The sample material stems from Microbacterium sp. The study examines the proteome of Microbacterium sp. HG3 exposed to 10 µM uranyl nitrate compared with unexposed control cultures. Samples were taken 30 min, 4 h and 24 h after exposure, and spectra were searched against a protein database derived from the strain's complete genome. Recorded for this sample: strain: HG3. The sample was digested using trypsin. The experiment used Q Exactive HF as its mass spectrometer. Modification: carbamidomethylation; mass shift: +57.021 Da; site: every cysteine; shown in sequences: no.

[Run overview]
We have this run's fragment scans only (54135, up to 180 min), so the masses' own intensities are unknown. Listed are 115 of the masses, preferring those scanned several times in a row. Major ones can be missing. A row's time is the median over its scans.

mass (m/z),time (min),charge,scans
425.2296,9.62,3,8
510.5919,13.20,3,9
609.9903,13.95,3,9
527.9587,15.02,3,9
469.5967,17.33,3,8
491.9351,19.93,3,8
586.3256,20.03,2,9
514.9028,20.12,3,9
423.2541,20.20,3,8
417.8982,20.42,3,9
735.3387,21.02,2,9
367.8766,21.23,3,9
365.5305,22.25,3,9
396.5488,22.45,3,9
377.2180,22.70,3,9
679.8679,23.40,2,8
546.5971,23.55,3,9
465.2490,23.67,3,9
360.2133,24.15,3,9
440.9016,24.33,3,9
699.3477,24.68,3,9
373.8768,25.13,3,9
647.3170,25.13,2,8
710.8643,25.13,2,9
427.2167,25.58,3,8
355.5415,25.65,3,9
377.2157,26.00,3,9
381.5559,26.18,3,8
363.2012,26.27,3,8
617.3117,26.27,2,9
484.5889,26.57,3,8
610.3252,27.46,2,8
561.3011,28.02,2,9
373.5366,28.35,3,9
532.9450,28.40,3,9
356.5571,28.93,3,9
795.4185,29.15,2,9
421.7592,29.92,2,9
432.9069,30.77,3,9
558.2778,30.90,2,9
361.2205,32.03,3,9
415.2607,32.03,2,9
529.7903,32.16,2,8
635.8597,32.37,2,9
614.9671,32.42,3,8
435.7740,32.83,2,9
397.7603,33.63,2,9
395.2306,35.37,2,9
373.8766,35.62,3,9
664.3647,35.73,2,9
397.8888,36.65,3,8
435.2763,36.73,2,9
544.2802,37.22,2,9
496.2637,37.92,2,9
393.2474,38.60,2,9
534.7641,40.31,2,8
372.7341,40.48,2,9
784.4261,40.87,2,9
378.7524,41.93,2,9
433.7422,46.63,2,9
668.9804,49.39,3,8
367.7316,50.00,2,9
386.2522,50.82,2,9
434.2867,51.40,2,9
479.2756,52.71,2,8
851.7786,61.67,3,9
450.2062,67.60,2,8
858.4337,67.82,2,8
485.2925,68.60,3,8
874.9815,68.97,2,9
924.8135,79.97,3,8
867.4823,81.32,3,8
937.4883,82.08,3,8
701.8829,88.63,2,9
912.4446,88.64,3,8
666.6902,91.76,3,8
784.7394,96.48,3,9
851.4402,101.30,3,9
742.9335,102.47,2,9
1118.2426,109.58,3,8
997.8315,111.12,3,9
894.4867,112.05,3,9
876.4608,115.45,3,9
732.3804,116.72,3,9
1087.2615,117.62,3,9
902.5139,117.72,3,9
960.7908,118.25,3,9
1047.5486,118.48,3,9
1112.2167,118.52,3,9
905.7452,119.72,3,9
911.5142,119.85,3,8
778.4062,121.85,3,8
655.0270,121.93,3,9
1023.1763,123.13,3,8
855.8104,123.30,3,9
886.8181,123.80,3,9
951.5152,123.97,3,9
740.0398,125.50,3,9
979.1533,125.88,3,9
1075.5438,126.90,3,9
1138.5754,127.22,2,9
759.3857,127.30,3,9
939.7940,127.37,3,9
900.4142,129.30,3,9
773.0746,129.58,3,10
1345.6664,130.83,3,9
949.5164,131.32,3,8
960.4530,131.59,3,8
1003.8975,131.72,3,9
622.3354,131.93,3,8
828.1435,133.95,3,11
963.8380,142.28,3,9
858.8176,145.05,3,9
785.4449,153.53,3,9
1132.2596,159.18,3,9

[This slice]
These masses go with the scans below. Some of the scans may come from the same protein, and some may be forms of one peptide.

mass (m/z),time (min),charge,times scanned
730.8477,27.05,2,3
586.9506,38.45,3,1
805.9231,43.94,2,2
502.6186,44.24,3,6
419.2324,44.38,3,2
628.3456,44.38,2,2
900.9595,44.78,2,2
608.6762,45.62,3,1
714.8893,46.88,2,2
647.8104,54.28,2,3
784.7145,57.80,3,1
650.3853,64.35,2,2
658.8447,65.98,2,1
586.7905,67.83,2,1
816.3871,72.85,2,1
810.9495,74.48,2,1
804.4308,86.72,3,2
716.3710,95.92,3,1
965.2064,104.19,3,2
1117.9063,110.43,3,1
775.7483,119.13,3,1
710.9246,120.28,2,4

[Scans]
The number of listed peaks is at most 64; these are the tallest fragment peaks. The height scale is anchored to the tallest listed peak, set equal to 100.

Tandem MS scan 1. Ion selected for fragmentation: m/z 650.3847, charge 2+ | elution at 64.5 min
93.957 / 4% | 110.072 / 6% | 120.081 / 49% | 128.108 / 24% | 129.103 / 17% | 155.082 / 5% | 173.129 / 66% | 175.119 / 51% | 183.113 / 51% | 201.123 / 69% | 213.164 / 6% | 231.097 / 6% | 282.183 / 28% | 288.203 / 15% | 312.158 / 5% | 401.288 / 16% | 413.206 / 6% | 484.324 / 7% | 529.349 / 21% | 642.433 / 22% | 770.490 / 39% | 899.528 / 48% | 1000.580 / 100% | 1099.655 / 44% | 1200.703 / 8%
Proposed peptide: VTVTEQLQLIR, 0.99
From: Fibronectin type III (MLI01_16140, A0A4Y4B7G3, Microbacterium maritypicum)
Peak labels:
m/z 175.119: y1 +R
m/z 288.203: y2 +I
m/z 401.288: y3 +L
m/z 529.349: y4 +Q
m/z 642.433: y5 +L
m/z 770.490: y6 +Q
m/z 899.528: y7 +E
m/z 1000.580: y8 +T
m/z 1099.655: y9 +V
m/z 1200.703: y10 +T
m/z 201.123: b2 +VT
m/z 183.113: b2-H2O
m/z 282.183: b3-H2O
m/z 173.129: a2
m/z 231.097: TE internal

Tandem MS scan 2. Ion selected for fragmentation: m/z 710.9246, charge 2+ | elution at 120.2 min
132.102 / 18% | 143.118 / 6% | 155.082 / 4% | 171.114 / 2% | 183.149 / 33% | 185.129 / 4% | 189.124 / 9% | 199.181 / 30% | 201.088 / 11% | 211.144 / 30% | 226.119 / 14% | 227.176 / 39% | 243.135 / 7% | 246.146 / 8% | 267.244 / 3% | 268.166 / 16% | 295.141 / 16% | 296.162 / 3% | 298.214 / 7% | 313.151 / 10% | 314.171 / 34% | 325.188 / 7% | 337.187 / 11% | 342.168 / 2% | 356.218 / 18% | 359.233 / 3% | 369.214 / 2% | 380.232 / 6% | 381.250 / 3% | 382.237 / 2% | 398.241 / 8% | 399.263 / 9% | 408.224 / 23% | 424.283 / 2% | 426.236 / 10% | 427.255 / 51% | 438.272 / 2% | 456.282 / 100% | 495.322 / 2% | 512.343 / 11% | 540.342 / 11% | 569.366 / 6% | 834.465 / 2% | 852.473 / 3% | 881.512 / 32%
Proposed peptide: LLEAIPGASIPLGGL, 0.99
From: ABC transporter ATP-binding protein (MLI01_17740, A0A4Y4B7W5, Microbacterium maritypicum)
Peak labels:
m/z 132.102: y1 +L
m/z 189.124: y2 +G
m/z 246.146: y3 +G
m/z 359.233: y4 +L
m/z 456.282: y5 +P
m/z 569.366: y6 +I
m/z 881.512: y10
m/z 227.176: b2 +LL
m/z 356.218: b3 +E
m/z 427.255: b4 +A
m/z 540.342: b5 +I
m/z 171.114: y2-H2O
m/z 834.465: b9-H2O
m/z 199.181: a2
m/z 399.263: a4
m/z 512.343: a5
m/z 155.082: PG internal
m/z 183.149: IP-CO internal
m/z 185.129: AI internal
m/z 201.088: EA internal
m/z 211.144: IP internal
m/z 226.119: PGA internal
m/z 243.135: LE internal
m/z 268.166: IPG internal
m/z 296.162: LEA-H2O internal
m/z 313.151: PGAS internal
m/z 314.171: LEA internal
m/z 325.188: PLGG internal
m/z 369.214: ASIP internal
m/z 381.250: IPLG internal
m/z 426.236: PGASI internal

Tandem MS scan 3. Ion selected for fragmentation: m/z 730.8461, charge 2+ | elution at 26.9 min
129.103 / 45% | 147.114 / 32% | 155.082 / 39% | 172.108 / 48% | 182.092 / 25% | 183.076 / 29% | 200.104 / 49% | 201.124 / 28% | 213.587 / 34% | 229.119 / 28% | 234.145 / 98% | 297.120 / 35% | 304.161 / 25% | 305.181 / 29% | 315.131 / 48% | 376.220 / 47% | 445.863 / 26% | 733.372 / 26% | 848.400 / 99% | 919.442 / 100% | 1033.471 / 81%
Proposed peptide: no reliable match

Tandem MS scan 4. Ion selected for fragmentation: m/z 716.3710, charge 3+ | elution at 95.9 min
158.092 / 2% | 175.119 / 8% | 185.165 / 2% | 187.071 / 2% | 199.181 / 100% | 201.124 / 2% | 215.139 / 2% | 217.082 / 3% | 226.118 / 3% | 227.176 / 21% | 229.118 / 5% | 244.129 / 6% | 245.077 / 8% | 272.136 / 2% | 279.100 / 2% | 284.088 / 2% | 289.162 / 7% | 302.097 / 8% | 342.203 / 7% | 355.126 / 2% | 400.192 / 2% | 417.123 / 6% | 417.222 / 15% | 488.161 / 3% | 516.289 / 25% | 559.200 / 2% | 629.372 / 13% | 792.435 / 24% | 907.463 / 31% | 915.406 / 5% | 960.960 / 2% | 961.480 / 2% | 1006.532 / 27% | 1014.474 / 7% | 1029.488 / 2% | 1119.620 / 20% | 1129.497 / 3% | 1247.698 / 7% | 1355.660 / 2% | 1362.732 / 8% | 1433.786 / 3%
Proposed peptide: IIDEGDAADKLVDYLVQNR, 0.99
Peak labels:
m/z 175.119: y1 +R
m/z 289.162: y2 +N
m/z 417.222: y3 +Q
m/z 516.289: y4 +V
m/z 629.372: y5 +L
m/z 792.435: y6 +Y
m/z 907.463: y7 +D
m/z 1006.532: y8 +V
m/z 1119.620: y9 +L
m/z 1362.732: y11 +DK
m/z 1433.786: y12 +A
m/z 960.960: y17++
m/z 227.176: b2 +II
m/z 342.203: b3 +D
m/z 1355.660: b13
m/z 158.092: y1-NH3
m/z 272.136: y2-NH3
m/z 400.192: y3-NH3
m/z 199.181: a2
m/z 187.071: EG internal
m/z 201.124: ID-CO internal
m/z 217.082: DE-CO internal
m/z 229.118: ID internal
m/z 244.129: DK internal
m/z 245.077: DE internal
m/z 279.100: DY internal
m/z 284.088: DEG-H2O internal
m/z 302.097: DEG internal
m/z 417.123: DEGD internal

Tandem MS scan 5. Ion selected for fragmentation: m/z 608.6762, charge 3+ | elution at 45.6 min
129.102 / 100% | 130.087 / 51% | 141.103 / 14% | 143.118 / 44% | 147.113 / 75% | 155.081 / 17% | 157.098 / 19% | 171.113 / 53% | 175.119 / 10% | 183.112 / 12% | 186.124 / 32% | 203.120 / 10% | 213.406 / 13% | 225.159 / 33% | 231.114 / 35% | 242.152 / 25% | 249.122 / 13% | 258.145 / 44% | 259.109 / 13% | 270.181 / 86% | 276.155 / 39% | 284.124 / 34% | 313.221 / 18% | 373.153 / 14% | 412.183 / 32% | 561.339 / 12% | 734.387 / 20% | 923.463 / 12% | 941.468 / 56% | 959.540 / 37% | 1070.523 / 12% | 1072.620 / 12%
Proposed peptide: VGIAPGEQINQRPFAVK, 0.90
From: Fibronectin type III (MLI01_16140, A0A4Y4B7G3, Microbacterium maritypicum)
Peak labels:
m/z 147.113: y1 +K
m/z 561.339: y5
m/z 959.540: y8 +NQR
m/z 1072.620: y9 +I
m/z 157.098: b2 +VG
m/z 270.181: b3 +I
m/z 130.087: y1-NH3
m/z 734.387: b8-H2O
m/z 129.102: a2
m/z 143.118: GI-CO internal
m/z 155.081: PG internal
m/z 171.113: GI internal
m/z 242.152: QI internal
m/z 284.124: PGE internal
m/z 412.183: PGEQ internal

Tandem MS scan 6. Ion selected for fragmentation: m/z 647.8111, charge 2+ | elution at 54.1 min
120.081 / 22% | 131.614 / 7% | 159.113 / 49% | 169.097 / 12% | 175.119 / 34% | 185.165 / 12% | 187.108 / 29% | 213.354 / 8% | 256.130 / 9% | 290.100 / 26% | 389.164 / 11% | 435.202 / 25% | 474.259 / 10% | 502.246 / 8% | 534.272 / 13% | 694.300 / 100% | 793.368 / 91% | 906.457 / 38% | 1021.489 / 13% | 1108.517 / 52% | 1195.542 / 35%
Proposed peptide: VSSDLVCVMER, 0.99
From: ABC transporter ATP-binding protein (MLI01_17740, A0A4Y4B7W5, Microbacterium maritypicum)
Peak labels:
m/z 175.119: y1 +R
m/z 435.202: y3 +ME
m/z 534.272: y4 +V
m/z 694.300: y5 +C
m/z 793.368: y6 +V
m/z 906.457: y7 +L
m/z 1021.489: y8 +D
m/z 1108.517: y9 +S
m/z 1195.542: y10 +S
m/z 187.108: b2 +VS
m/z 389.164: b4 +SD
m/z 502.246: b5 +L
m/z 169.097: b2-H2O
m/z 256.130: b3-H2O
m/z 159.113: a2
m/z 474.259: a5
m/z 290.100: SSD internal

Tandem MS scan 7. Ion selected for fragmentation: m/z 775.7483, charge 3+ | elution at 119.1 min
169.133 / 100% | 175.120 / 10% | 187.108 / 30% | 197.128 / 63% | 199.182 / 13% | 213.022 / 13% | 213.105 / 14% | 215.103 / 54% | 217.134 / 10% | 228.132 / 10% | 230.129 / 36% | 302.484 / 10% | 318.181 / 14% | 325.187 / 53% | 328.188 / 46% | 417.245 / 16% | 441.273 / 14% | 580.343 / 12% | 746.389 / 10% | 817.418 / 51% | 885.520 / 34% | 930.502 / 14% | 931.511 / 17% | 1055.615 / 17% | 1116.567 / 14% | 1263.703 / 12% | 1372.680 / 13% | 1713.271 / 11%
Proposed peptide: DVIILNDAVGGAAWLANESLQR, 0.90
From: Fibronectin type III (MLI01_16140, A0A4Y4B7G3, Microbacterium maritypicum)
Peak labels:
m/z 175.120: y1 +R
m/z 746.389: y6
m/z 817.418: y7 +A
m/z 930.502: y8 +L
m/z 1116.567: y9 +W
m/z 1372.680: y13
m/z 215.103: b2 +DV
m/z 328.188: b3 +I
m/z 441.273: b4 +I
m/z 187.108: a2

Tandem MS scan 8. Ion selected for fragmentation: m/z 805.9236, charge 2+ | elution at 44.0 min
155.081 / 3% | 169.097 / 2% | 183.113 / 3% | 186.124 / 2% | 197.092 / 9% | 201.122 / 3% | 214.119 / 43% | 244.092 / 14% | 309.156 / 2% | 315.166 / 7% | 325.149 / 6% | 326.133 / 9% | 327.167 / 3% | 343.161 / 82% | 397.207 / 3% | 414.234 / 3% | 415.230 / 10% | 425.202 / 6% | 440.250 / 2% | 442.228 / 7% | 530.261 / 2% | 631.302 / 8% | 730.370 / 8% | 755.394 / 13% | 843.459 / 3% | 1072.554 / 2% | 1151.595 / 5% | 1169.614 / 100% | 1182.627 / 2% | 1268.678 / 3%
Proposed peptide: VNEVPGATIVTDGPNK, 0.99
From: Fibronectin type III (MLI01_16140, A0A4Y4B7G3, Microbacterium maritypicum)
Peak labels:
m/z 415.230: y4
m/z 530.261: y5 +D
m/z 631.302: y6 +T
m/z 730.370: y7 +V
m/z 843.459: y8 +I
m/z 1072.554: y11 +GAT
m/z 1169.614: y12 +P
m/z 1268.678: y13 +V
m/z 214.119: b2 +VN
m/z 343.161: b3 +E
m/z 442.228: b4 +V
m/z 1151.595: y12-H2O
m/z 197.092: b2-NH3
m/z 325.149: b3-H2O
m/z 326.133: b3-NH3
m/z 425.202: b4-NH3
m/z 186.124: a2
m/z 315.166: a3
m/z 414.234: a4
m/z 155.081: PG internal
m/z 183.113: VT-H2O internal
m/z 201.122: VT internal
m/z 244.092: NE internal
m/z 327.167: PGAT internal
m/z 440.250: PGATI internal

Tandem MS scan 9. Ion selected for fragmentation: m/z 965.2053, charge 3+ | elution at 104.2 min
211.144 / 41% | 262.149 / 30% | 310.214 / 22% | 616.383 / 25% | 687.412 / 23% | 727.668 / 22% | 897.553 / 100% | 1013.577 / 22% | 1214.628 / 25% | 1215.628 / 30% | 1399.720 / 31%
Proposed peptide: LQKLDLPLVVATTTNASDDPIAALAVSR with an M+1 precursor, 0.50
Peak labels:
m/z 262.149: y2 +SR
m/z 616.383: y6
m/z 687.412: y7 +A
m/z 897.553: y9 +PI
m/z 1214.628: y12 +SDD
m/z 1399.720: y14 +NA
m/z 211.144: LP internal
m/z 310.214: PLV internal
m/z 1215.628: y12 iso1

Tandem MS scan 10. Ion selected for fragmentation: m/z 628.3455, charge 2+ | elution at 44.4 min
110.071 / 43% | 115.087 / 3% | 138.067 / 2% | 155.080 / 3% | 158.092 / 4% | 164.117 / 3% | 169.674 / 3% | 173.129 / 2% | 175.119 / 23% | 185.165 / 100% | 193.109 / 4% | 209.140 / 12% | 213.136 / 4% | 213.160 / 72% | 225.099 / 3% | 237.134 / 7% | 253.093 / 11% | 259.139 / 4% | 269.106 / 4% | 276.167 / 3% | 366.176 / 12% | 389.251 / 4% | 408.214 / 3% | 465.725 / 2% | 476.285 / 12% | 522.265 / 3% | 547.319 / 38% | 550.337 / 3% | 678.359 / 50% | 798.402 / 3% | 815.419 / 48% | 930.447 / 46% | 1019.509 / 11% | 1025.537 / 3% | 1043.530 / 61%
Proposed peptide: VILDHMASLTR, 0.99
From: ABC transporter ATP-binding protein (MLI01_17740, A0A4Y4B7W5, Microbacterium maritypicum)
Peak labels:
m/z 175.119: y1 +R
m/z 276.167: y2 +T
m/z 389.251: y3 +L
m/z 476.285: y4 +S
m/z 547.319: y5 +A
m/z 678.359: y6 +M
m/z 815.419: y7 +H
m/z 408.214: y7++
m/z 930.447: y8 +D
m/z 465.725: y8++
m/z 1043.530: y9 +L
m/z 522.265: y9++
m/z 213.160: b2 +VI
m/z 158.092: y1-NH3
m/z 259.139: y2-NH3
m/z 185.165: a2
m/z 225.099: DH-CO internal
m/z 253.093: DH internal
m/z 269.106: HM internal
m/z 366.176: LDH internal
m/z 110.071: imm. H

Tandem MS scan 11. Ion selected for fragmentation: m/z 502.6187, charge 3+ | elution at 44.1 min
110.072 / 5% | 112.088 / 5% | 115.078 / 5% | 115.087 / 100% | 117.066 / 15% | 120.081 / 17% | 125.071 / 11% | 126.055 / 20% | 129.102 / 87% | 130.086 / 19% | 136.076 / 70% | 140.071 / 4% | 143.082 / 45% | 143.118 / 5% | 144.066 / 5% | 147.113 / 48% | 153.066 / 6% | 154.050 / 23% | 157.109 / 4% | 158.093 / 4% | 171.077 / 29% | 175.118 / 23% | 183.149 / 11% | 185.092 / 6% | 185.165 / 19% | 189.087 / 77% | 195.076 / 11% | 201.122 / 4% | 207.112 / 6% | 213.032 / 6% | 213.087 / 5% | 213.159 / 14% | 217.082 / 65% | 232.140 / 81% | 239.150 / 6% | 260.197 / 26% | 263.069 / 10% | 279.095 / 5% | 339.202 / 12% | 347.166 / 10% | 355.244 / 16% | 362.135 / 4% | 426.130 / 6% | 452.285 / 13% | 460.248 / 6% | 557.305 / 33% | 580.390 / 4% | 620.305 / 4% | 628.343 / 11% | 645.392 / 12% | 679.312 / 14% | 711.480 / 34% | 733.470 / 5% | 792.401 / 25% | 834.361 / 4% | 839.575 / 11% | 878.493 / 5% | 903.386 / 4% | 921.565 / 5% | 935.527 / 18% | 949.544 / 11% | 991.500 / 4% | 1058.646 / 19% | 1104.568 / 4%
Proposed peptide: SEVVRPPLAPLDGR, 0.99
From: Metallopeptidase family protein (PWF71_10645, A0AAJ5SHD8, Microbacterium maritypicum)
Peak labels:
m/z 175.118: y1 +R
m/z 232.140: y2 +G
m/z 347.166: y3 +D
m/z 460.248: y4 +L
m/z 557.305: y5 +P
m/z 628.343: y6 +A
m/z 935.527: y9 +PPL
m/z 645.392: y12++ +VVR
m/z 217.082: b2 +SE
m/z 878.493: b8
m/z 949.544: b9 +A
m/z 157.109: y1-H2O
m/z 158.093: y1-NH3
m/z 189.087: a2
m/z 355.244: VVR internal
m/z 112.088: imm. R-NH3

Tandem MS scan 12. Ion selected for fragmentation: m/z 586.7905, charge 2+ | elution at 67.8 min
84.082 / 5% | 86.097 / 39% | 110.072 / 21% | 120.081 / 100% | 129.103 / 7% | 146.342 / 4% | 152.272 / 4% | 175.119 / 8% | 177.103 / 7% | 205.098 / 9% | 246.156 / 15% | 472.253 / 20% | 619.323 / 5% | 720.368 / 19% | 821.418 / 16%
Proposed peptide: FGFTTFPEAR, 0.99
Peak labels:
m/z 175.119: y1 +R
m/z 246.156: y2 +A
m/z 472.253: y4 +PE
m/z 619.323: y5 +F
m/z 720.368: y6 +T
m/z 821.418: y7 +T
m/z 205.098: b2 +FG
m/z 177.103: a2
m/z 120.081: imm. F

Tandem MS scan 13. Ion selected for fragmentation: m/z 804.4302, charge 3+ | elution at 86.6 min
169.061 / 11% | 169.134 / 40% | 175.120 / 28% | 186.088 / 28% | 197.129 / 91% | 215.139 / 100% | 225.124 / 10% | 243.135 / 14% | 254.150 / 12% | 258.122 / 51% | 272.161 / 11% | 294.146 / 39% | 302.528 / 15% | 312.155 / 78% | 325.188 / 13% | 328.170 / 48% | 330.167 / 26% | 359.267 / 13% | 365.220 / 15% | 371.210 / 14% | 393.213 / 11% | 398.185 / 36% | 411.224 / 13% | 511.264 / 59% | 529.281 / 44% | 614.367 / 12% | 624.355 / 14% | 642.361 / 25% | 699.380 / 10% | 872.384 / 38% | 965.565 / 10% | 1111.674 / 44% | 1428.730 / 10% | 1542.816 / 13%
Proposed peptide: EISVPVMLNDSDPEGDKIILVK, 0.90
From: Fibronectin type III (MLI01_16140, A0A4Y4B7G3, Microbacterium maritypicum)
Peak labels:
m/z 359.267: y3 +LVK
m/z 1111.674: y10
m/z 1542.816: y14
m/z 243.135: b2 +EI
m/z 330.167: b3 +S
m/z 225.124: b2-H2O
m/z 312.155: b3-H2O
m/z 411.224: b4-H2O
m/z 215.139: a2
m/z 328.170: PVM internal

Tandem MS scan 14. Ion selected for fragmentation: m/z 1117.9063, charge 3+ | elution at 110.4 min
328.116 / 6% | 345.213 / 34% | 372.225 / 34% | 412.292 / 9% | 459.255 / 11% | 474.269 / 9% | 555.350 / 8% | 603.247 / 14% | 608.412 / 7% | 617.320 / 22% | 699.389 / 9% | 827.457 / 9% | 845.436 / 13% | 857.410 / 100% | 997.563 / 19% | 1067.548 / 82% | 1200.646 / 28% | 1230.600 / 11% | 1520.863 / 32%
Proposed peptide: VLAGSTANIAVPLDGIDADGDSVELIDIASSPQK, 0.60
From: Fibronectin type III (MLI01_16140, A0A4Y4B7G3, Microbacterium maritypicum), if the peptide is right
Peak labels:
m/z 372.225: y3 +PQK
m/z 459.255: y4 +S
m/z 617.320: y6 +AS
m/z 845.436: y8 +DI
m/z 1200.646: y11 +ELI
m/z 827.457: b9
m/z 997.563: b11 +AV
Probable second peptide in the scan: KLGIPVIGILDTNADPDDFQYPIPGNDDAIR [z=3] - b4 412.292, y4 474.269, b6 608.412, y8 857.410, y10 1067.548, y11 1230.600, b15 1520.863

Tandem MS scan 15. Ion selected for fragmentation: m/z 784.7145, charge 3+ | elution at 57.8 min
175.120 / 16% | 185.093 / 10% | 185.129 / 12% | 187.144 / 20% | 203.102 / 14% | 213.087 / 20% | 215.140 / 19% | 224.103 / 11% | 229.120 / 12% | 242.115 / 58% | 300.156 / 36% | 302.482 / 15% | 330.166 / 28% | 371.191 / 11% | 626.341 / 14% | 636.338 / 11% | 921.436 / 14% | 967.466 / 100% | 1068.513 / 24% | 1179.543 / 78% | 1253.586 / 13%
Proposed peptide: ASTLDLAALTTDPDPEDEGKHR, 0.60
From: Fibronectin type III (MLI01_16140, A0A4Y4B7G3, Microbacterium maritypicum), if the peptide is right
Peak labels:
m/z 175.120: y1 +R
m/z 626.341: y5
m/z 371.191: y6++ +D
m/z 967.466: y8 +PE
m/z 1179.543: y10 +PD
m/z 242.115: b3-H2O
m/z 185.093: DP-CO internal
m/z 185.129: LA internal
m/z 187.144: TL-CO internal
m/z 203.102: TT internal
m/z 213.087: DP internal
m/z 215.140: TL internal
m/z 229.120: LD internal
m/z 300.156: DLA internal
m/z 330.166: TLD internal

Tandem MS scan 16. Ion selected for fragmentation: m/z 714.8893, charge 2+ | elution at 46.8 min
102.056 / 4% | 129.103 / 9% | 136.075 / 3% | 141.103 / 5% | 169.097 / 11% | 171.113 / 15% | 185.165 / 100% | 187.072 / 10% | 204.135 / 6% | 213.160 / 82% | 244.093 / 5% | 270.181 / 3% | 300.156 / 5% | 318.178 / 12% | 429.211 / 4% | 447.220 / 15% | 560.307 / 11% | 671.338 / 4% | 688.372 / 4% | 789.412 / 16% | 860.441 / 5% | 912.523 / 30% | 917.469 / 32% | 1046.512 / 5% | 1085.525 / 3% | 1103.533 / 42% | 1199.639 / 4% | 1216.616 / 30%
Proposed peptide: LVLGEGATQLENGK, 0.99
From: Fibronectin type III (MLI01_16140, A0A4Y4B7G3, Microbacterium maritypicum)
Peak labels:
m/z 204.135: y2 +GK
m/z 318.178: y3 +N
m/z 447.220: y4 +E
m/z 560.307: y5 +L
m/z 789.412: y7 +TQ
m/z 860.441: y8 +A
m/z 917.469: y9 +G
m/z 1046.512: y10 +E
m/z 1103.533: y11 +G
m/z 1216.616: y12 +L
m/z 213.160: b2 +LV
m/z 129.103: y1-H2O
m/z 429.211: y4-H2O
m/z 671.338: y6-NH3
m/z 1085.525: y11-H2O
m/z 185.165: a2
m/z 171.113: LG internal
m/z 187.072: GE internal
m/z 244.093: EN internal
m/z 270.181: VLG internal
m/z 300.156: LGE internal
m/z 102.056: imm. E

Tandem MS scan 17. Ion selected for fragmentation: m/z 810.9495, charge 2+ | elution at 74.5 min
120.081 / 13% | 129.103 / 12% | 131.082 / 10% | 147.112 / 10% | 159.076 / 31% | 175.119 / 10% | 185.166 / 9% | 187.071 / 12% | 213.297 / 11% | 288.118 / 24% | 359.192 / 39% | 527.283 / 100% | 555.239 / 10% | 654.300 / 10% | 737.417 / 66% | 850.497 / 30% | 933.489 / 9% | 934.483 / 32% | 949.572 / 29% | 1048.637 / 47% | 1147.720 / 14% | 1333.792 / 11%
Proposed peptide: SAEGEVVVIPIPAPDK, 0.99
From: Fibronectin type III (MLI01_16140, A0A4Y4B7G3, Microbacterium maritypicum)
Peak labels:
m/z 147.112: y1 +K
m/z 359.192: y3 +PD
m/z 527.283: y5 +PA
m/z 737.417: y7 +PI
m/z 850.497: y8 +I
m/z 949.572: y9 +V
m/z 1048.637: y10 +V
m/z 1147.720: y11 +V
m/z 159.076: b2 +SA
m/z 288.118: b3 +E
m/z 129.103: y1-H2O
m/z 555.239: b6-H2O
m/z 654.300: b7-H2O
m/z 131.082: a2
m/z 187.071: EG internal

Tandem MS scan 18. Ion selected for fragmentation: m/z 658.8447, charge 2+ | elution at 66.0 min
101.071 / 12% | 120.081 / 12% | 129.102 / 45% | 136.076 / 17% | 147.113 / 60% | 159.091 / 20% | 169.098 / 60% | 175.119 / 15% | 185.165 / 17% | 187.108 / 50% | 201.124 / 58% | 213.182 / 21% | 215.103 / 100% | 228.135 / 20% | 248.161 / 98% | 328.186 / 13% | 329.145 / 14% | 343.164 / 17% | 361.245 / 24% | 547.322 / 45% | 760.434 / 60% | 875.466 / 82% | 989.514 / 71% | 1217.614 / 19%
Proposed peptide: VDLNDGGVWITK, 0.99
From: Fibronectin type III (MLI01_16140, A0A4Y4B7G3, Microbacterium maritypicum)
Peak labels:
m/z 147.113: y1 +K
m/z 248.161: y2 +T
m/z 361.245: y3 +I
m/z 547.322: y4 +W
m/z 760.434: y7 +GGV
m/z 875.466: y8 +D
m/z 989.514: y9 +N
m/z 1217.614: y11 +DL
m/z 215.103: b2 +VD
m/z 328.186: b3 +L
m/z 129.102: y1-H2O
m/z 187.108: a2
m/z 228.135: LN internal
m/z 329.145: DGGV internal
m/z 343.164: DLN internal
m/z 159.091: imm. W

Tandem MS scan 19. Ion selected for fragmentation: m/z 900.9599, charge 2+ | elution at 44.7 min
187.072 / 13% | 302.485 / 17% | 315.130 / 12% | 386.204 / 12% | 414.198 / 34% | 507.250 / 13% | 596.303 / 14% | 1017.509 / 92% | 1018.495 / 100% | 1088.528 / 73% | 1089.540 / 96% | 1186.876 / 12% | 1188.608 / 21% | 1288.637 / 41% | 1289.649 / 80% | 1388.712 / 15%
Proposed peptide: VGEQVTVAPLANDTSSGR, 0.90
From: Fibronectin type III (MLI01_16140, A0A4Y4B7G3, Microbacterium maritypicum)
Peak labels:
m/z 507.250: y5
m/z 1017.509: y10
m/z 1088.528: y11 +A
m/z 1288.637: y13 +TV
m/z 414.198: b4
m/z 596.303: b6-H2O
m/z 386.204: a4
m/z 187.072: GE internal
m/z 315.130: GEQ internal
m/z 1089.540: y11 iso1

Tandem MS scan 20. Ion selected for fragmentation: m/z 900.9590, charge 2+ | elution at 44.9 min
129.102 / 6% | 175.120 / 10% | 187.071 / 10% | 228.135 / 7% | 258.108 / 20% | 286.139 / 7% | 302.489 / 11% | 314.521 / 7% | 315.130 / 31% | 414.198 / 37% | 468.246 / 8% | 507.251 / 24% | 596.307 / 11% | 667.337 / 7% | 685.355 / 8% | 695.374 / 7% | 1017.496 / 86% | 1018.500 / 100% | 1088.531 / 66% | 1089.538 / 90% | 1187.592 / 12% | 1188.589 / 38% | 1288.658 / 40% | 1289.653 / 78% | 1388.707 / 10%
Same precursor as scan 19 and at about the same time. Shared peaks include that scan's b4, y5, y10, y11 and y13.
Proposed peptide: VGEQVTVAPLANDTSSGR, 0.90
From: Fibronectin type III (MLI01_16140, A0A4Y4B7G3, Microbacterium maritypicum)
Peak labels:
m/z 175.120: y1 +R
m/z 507.251: y5
m/z 1017.496: y10
m/z 1088.531: y11 +A
m/z 1187.592: y12 +V
m/z 1288.658: y13 +T
m/z 286.139: b3 +VGE
m/z 414.198: b4 +Q
m/z 685.355: y14-H2O++
m/z 596.307: b6-H2O
m/z 695.374: b7-H2O
m/z 129.102: a2
m/z 187.071: GE internal
m/z 228.135: QV internal
m/z 258.108: EQ internal
m/z 315.130: GEQ internal
m/z 1018.500: y10 iso1

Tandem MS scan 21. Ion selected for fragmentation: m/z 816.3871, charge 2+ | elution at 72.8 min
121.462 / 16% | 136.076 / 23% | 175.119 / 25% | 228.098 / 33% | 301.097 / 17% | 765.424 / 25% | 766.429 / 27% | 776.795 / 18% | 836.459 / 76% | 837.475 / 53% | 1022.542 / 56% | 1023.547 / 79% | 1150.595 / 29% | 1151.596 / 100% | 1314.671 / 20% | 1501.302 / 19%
Proposed peptide: GCTYGAWAGTATFIR, 0.90
From: Fibronectin type III (MLI01_16140, A0A4Y4B7G3, Microbacterium maritypicum)
Peak labels:
m/z 175.119: y1 +R
m/z 765.424: y7
m/z 836.459: y8 +A
m/z 1022.542: y9 +W
m/z 1150.595: y11 +GA
m/z 301.097: b3-H2O
m/z 136.076: imm. Y

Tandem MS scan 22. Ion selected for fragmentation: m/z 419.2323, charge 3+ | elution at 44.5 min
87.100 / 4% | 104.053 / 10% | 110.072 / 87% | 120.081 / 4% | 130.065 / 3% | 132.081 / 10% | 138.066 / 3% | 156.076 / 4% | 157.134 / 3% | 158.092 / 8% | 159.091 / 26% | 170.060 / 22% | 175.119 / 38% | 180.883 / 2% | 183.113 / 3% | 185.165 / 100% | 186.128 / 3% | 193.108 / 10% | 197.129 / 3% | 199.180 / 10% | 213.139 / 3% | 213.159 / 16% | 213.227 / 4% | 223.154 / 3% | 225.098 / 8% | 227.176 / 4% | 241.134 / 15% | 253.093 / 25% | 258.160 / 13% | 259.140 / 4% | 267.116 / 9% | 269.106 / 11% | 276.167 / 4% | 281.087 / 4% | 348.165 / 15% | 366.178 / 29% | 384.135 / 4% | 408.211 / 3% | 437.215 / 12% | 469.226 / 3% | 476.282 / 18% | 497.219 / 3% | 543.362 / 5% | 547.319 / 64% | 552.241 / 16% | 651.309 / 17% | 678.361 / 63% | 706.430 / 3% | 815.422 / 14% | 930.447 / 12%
Same neutral mass as scan 10, in a different charge state and at about the same time. The peaks in common include scan 10's y1, y2, y4, y5, y6, y7, y7++ and y8.
Proposed peptide: VILDHMASLTR, 0.99
From: ABC transporter ATP-binding protein (MLI01_17740, A0A4Y4B7W5, Microbacterium maritypicum)
Peak labels:
m/z 175.119: y1 +R
m/z 276.167: y2 +T
m/z 476.282: y4 +SL
m/z 547.319: y5 +A
m/z 678.361: y6 +M
m/z 815.422: y7 +H
m/z 408.211: y7++
m/z 930.447: y8 +D
m/z 213.159: b2 +VI
m/z 158.092: y1-NH3
m/z 258.160: y2-H2O
m/z 259.140: y2-NH3
m/z 185.165: a2
m/z 199.180: IL-CO internal
m/z 225.098: DH-CO internal
m/z 227.176: IL internal
m/z 253.093: DH internal
m/z 269.106: HM internal
m/z 366.178: LDH internal
m/z 384.135: DHM internal
m/z 497.219: LDHM internal
m/z 104.053: imm. M
m/z 110.072: imm. H

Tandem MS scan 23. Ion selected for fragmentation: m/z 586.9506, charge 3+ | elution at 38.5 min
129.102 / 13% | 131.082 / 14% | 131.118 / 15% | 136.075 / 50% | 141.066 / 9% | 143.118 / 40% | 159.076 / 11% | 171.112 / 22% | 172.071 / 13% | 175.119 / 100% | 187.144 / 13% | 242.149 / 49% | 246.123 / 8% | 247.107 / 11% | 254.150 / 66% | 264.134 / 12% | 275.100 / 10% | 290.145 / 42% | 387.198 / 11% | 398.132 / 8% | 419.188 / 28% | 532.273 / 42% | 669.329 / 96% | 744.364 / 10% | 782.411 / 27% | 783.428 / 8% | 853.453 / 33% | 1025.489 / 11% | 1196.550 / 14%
Proposed peptide: GTIQYGNGDAIHIEDR, 0.99
Peak labels:
m/z 175.119: y1 +R
m/z 290.145: y2 +D
m/z 419.188: y3 +E
m/z 532.273: y4 +I
m/z 669.329: y5 +H
m/z 782.411: y6 +I
m/z 853.453: y7 +A
m/z 1025.489: y9 +GD
m/z 1196.550: y11 +GN
m/z 159.076: b2 +GT
m/z 141.066: b2-H2O
m/z 254.150: b3-H2O
m/z 131.082: a2
m/z 172.071: GN internal
m/z 242.149: IQ internal
m/z 136.075: imm. Y

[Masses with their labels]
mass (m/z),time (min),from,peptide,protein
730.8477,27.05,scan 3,unknown,-
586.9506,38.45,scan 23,GTIQYGNGDAIHIEDR,-
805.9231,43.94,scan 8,VNEVPGATIVTDGPNK,Fibronectin type III (A0A4Y4B7G3)
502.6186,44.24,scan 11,SEVVRPPLAPLDGR,Metallopeptidase family protein (A0AAJ5SHD8)
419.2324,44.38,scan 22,VILDHMASLTR,ABC transporter ATP-binding protein (A0A4Y4B7W5)
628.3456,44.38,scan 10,VILDHMASLTR,ABC transporter ATP-binding protein (A0A4Y4B7W5)
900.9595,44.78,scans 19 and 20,VGEQVTVAPLANDTSSGR,Fibronectin type III (A0A4Y4B7G3)
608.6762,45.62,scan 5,VGIAPGEQINQRPFAVK,Fibronectin type III (A0A4Y4B7G3)
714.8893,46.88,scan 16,LVLGEGATQLENGK,Fibronectin type III (A0A4Y4B7G3)
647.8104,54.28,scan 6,VSSDLVCVMER,ABC transporter ATP-binding protein (A0A4Y4B7W5)
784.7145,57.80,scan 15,ASTLDLAALTTDPDPEDEGKHR (uncertain),"Fibronectin type III (A0A4Y4B7G3), if the peptide is right"
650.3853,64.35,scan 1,VTVTEQLQLIR,Fibronectin type III (A0A4Y4B7G3)
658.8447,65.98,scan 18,VDLNDGGVWITK,Fibronectin type III (A0A4Y4B7G3)
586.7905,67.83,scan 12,FGFTTFPEAR,-
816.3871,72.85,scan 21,GCTYGAWAGTATFIR,Fibronectin type III (A0A4Y4B7G3)
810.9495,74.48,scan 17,SAEGEVVVIPIPAPDK,Fibronectin type III (A0A4Y4B7G3)
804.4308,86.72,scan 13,EISVPVMLNDSDPEGDKIILVK,Fibronectin type III (A0A4Y4B7G3)
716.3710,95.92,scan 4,IIDEGDAADKLVDYLVQNR,-
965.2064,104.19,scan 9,LQKLDLPLVVATTTNASDDPIAALAVSR with an M+1 precursor (uncertain),-
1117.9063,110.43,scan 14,VLAGSTANIAVPLDGIDADGDSVELIDIASSPQK (uncertain),"Fibronectin type III (A0A4Y4B7G3), if the peptide is right"
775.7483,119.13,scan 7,DVIILNDAVGGAAWLANESLQR,Fibronectin type III (A0A4Y4B7G3)
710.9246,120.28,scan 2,LLEAIPGASIPLGGL,ABC transporter ATP-binding protein (A0A4Y4B7W5)

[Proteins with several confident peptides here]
- Scans 1, 5, 7, 8, 13, 16, 17, 18, 19, 20 and 21: 10 peptides of Fibronectin type III (MLI01_16140, A0A4Y4B7G3, Microbacterium maritypicum). These scans cover residues 42-53, 296-310, 339-360, 602-619, 627-642, 763-778, 967-983, 993-1014, 1115-1128 and 1131-1141 of its 2029 residues. Scans 14 and 15 may belong here too.
- Scans 2, 6, 10 and 22: 3 peptides of ABC transporter ATP-binding protein (MLI01_17740, A0A4Y4B7W5, Microbacterium maritypicum). These scans cover residues 197-207, 506-516 and 540-554 of its 554 residues.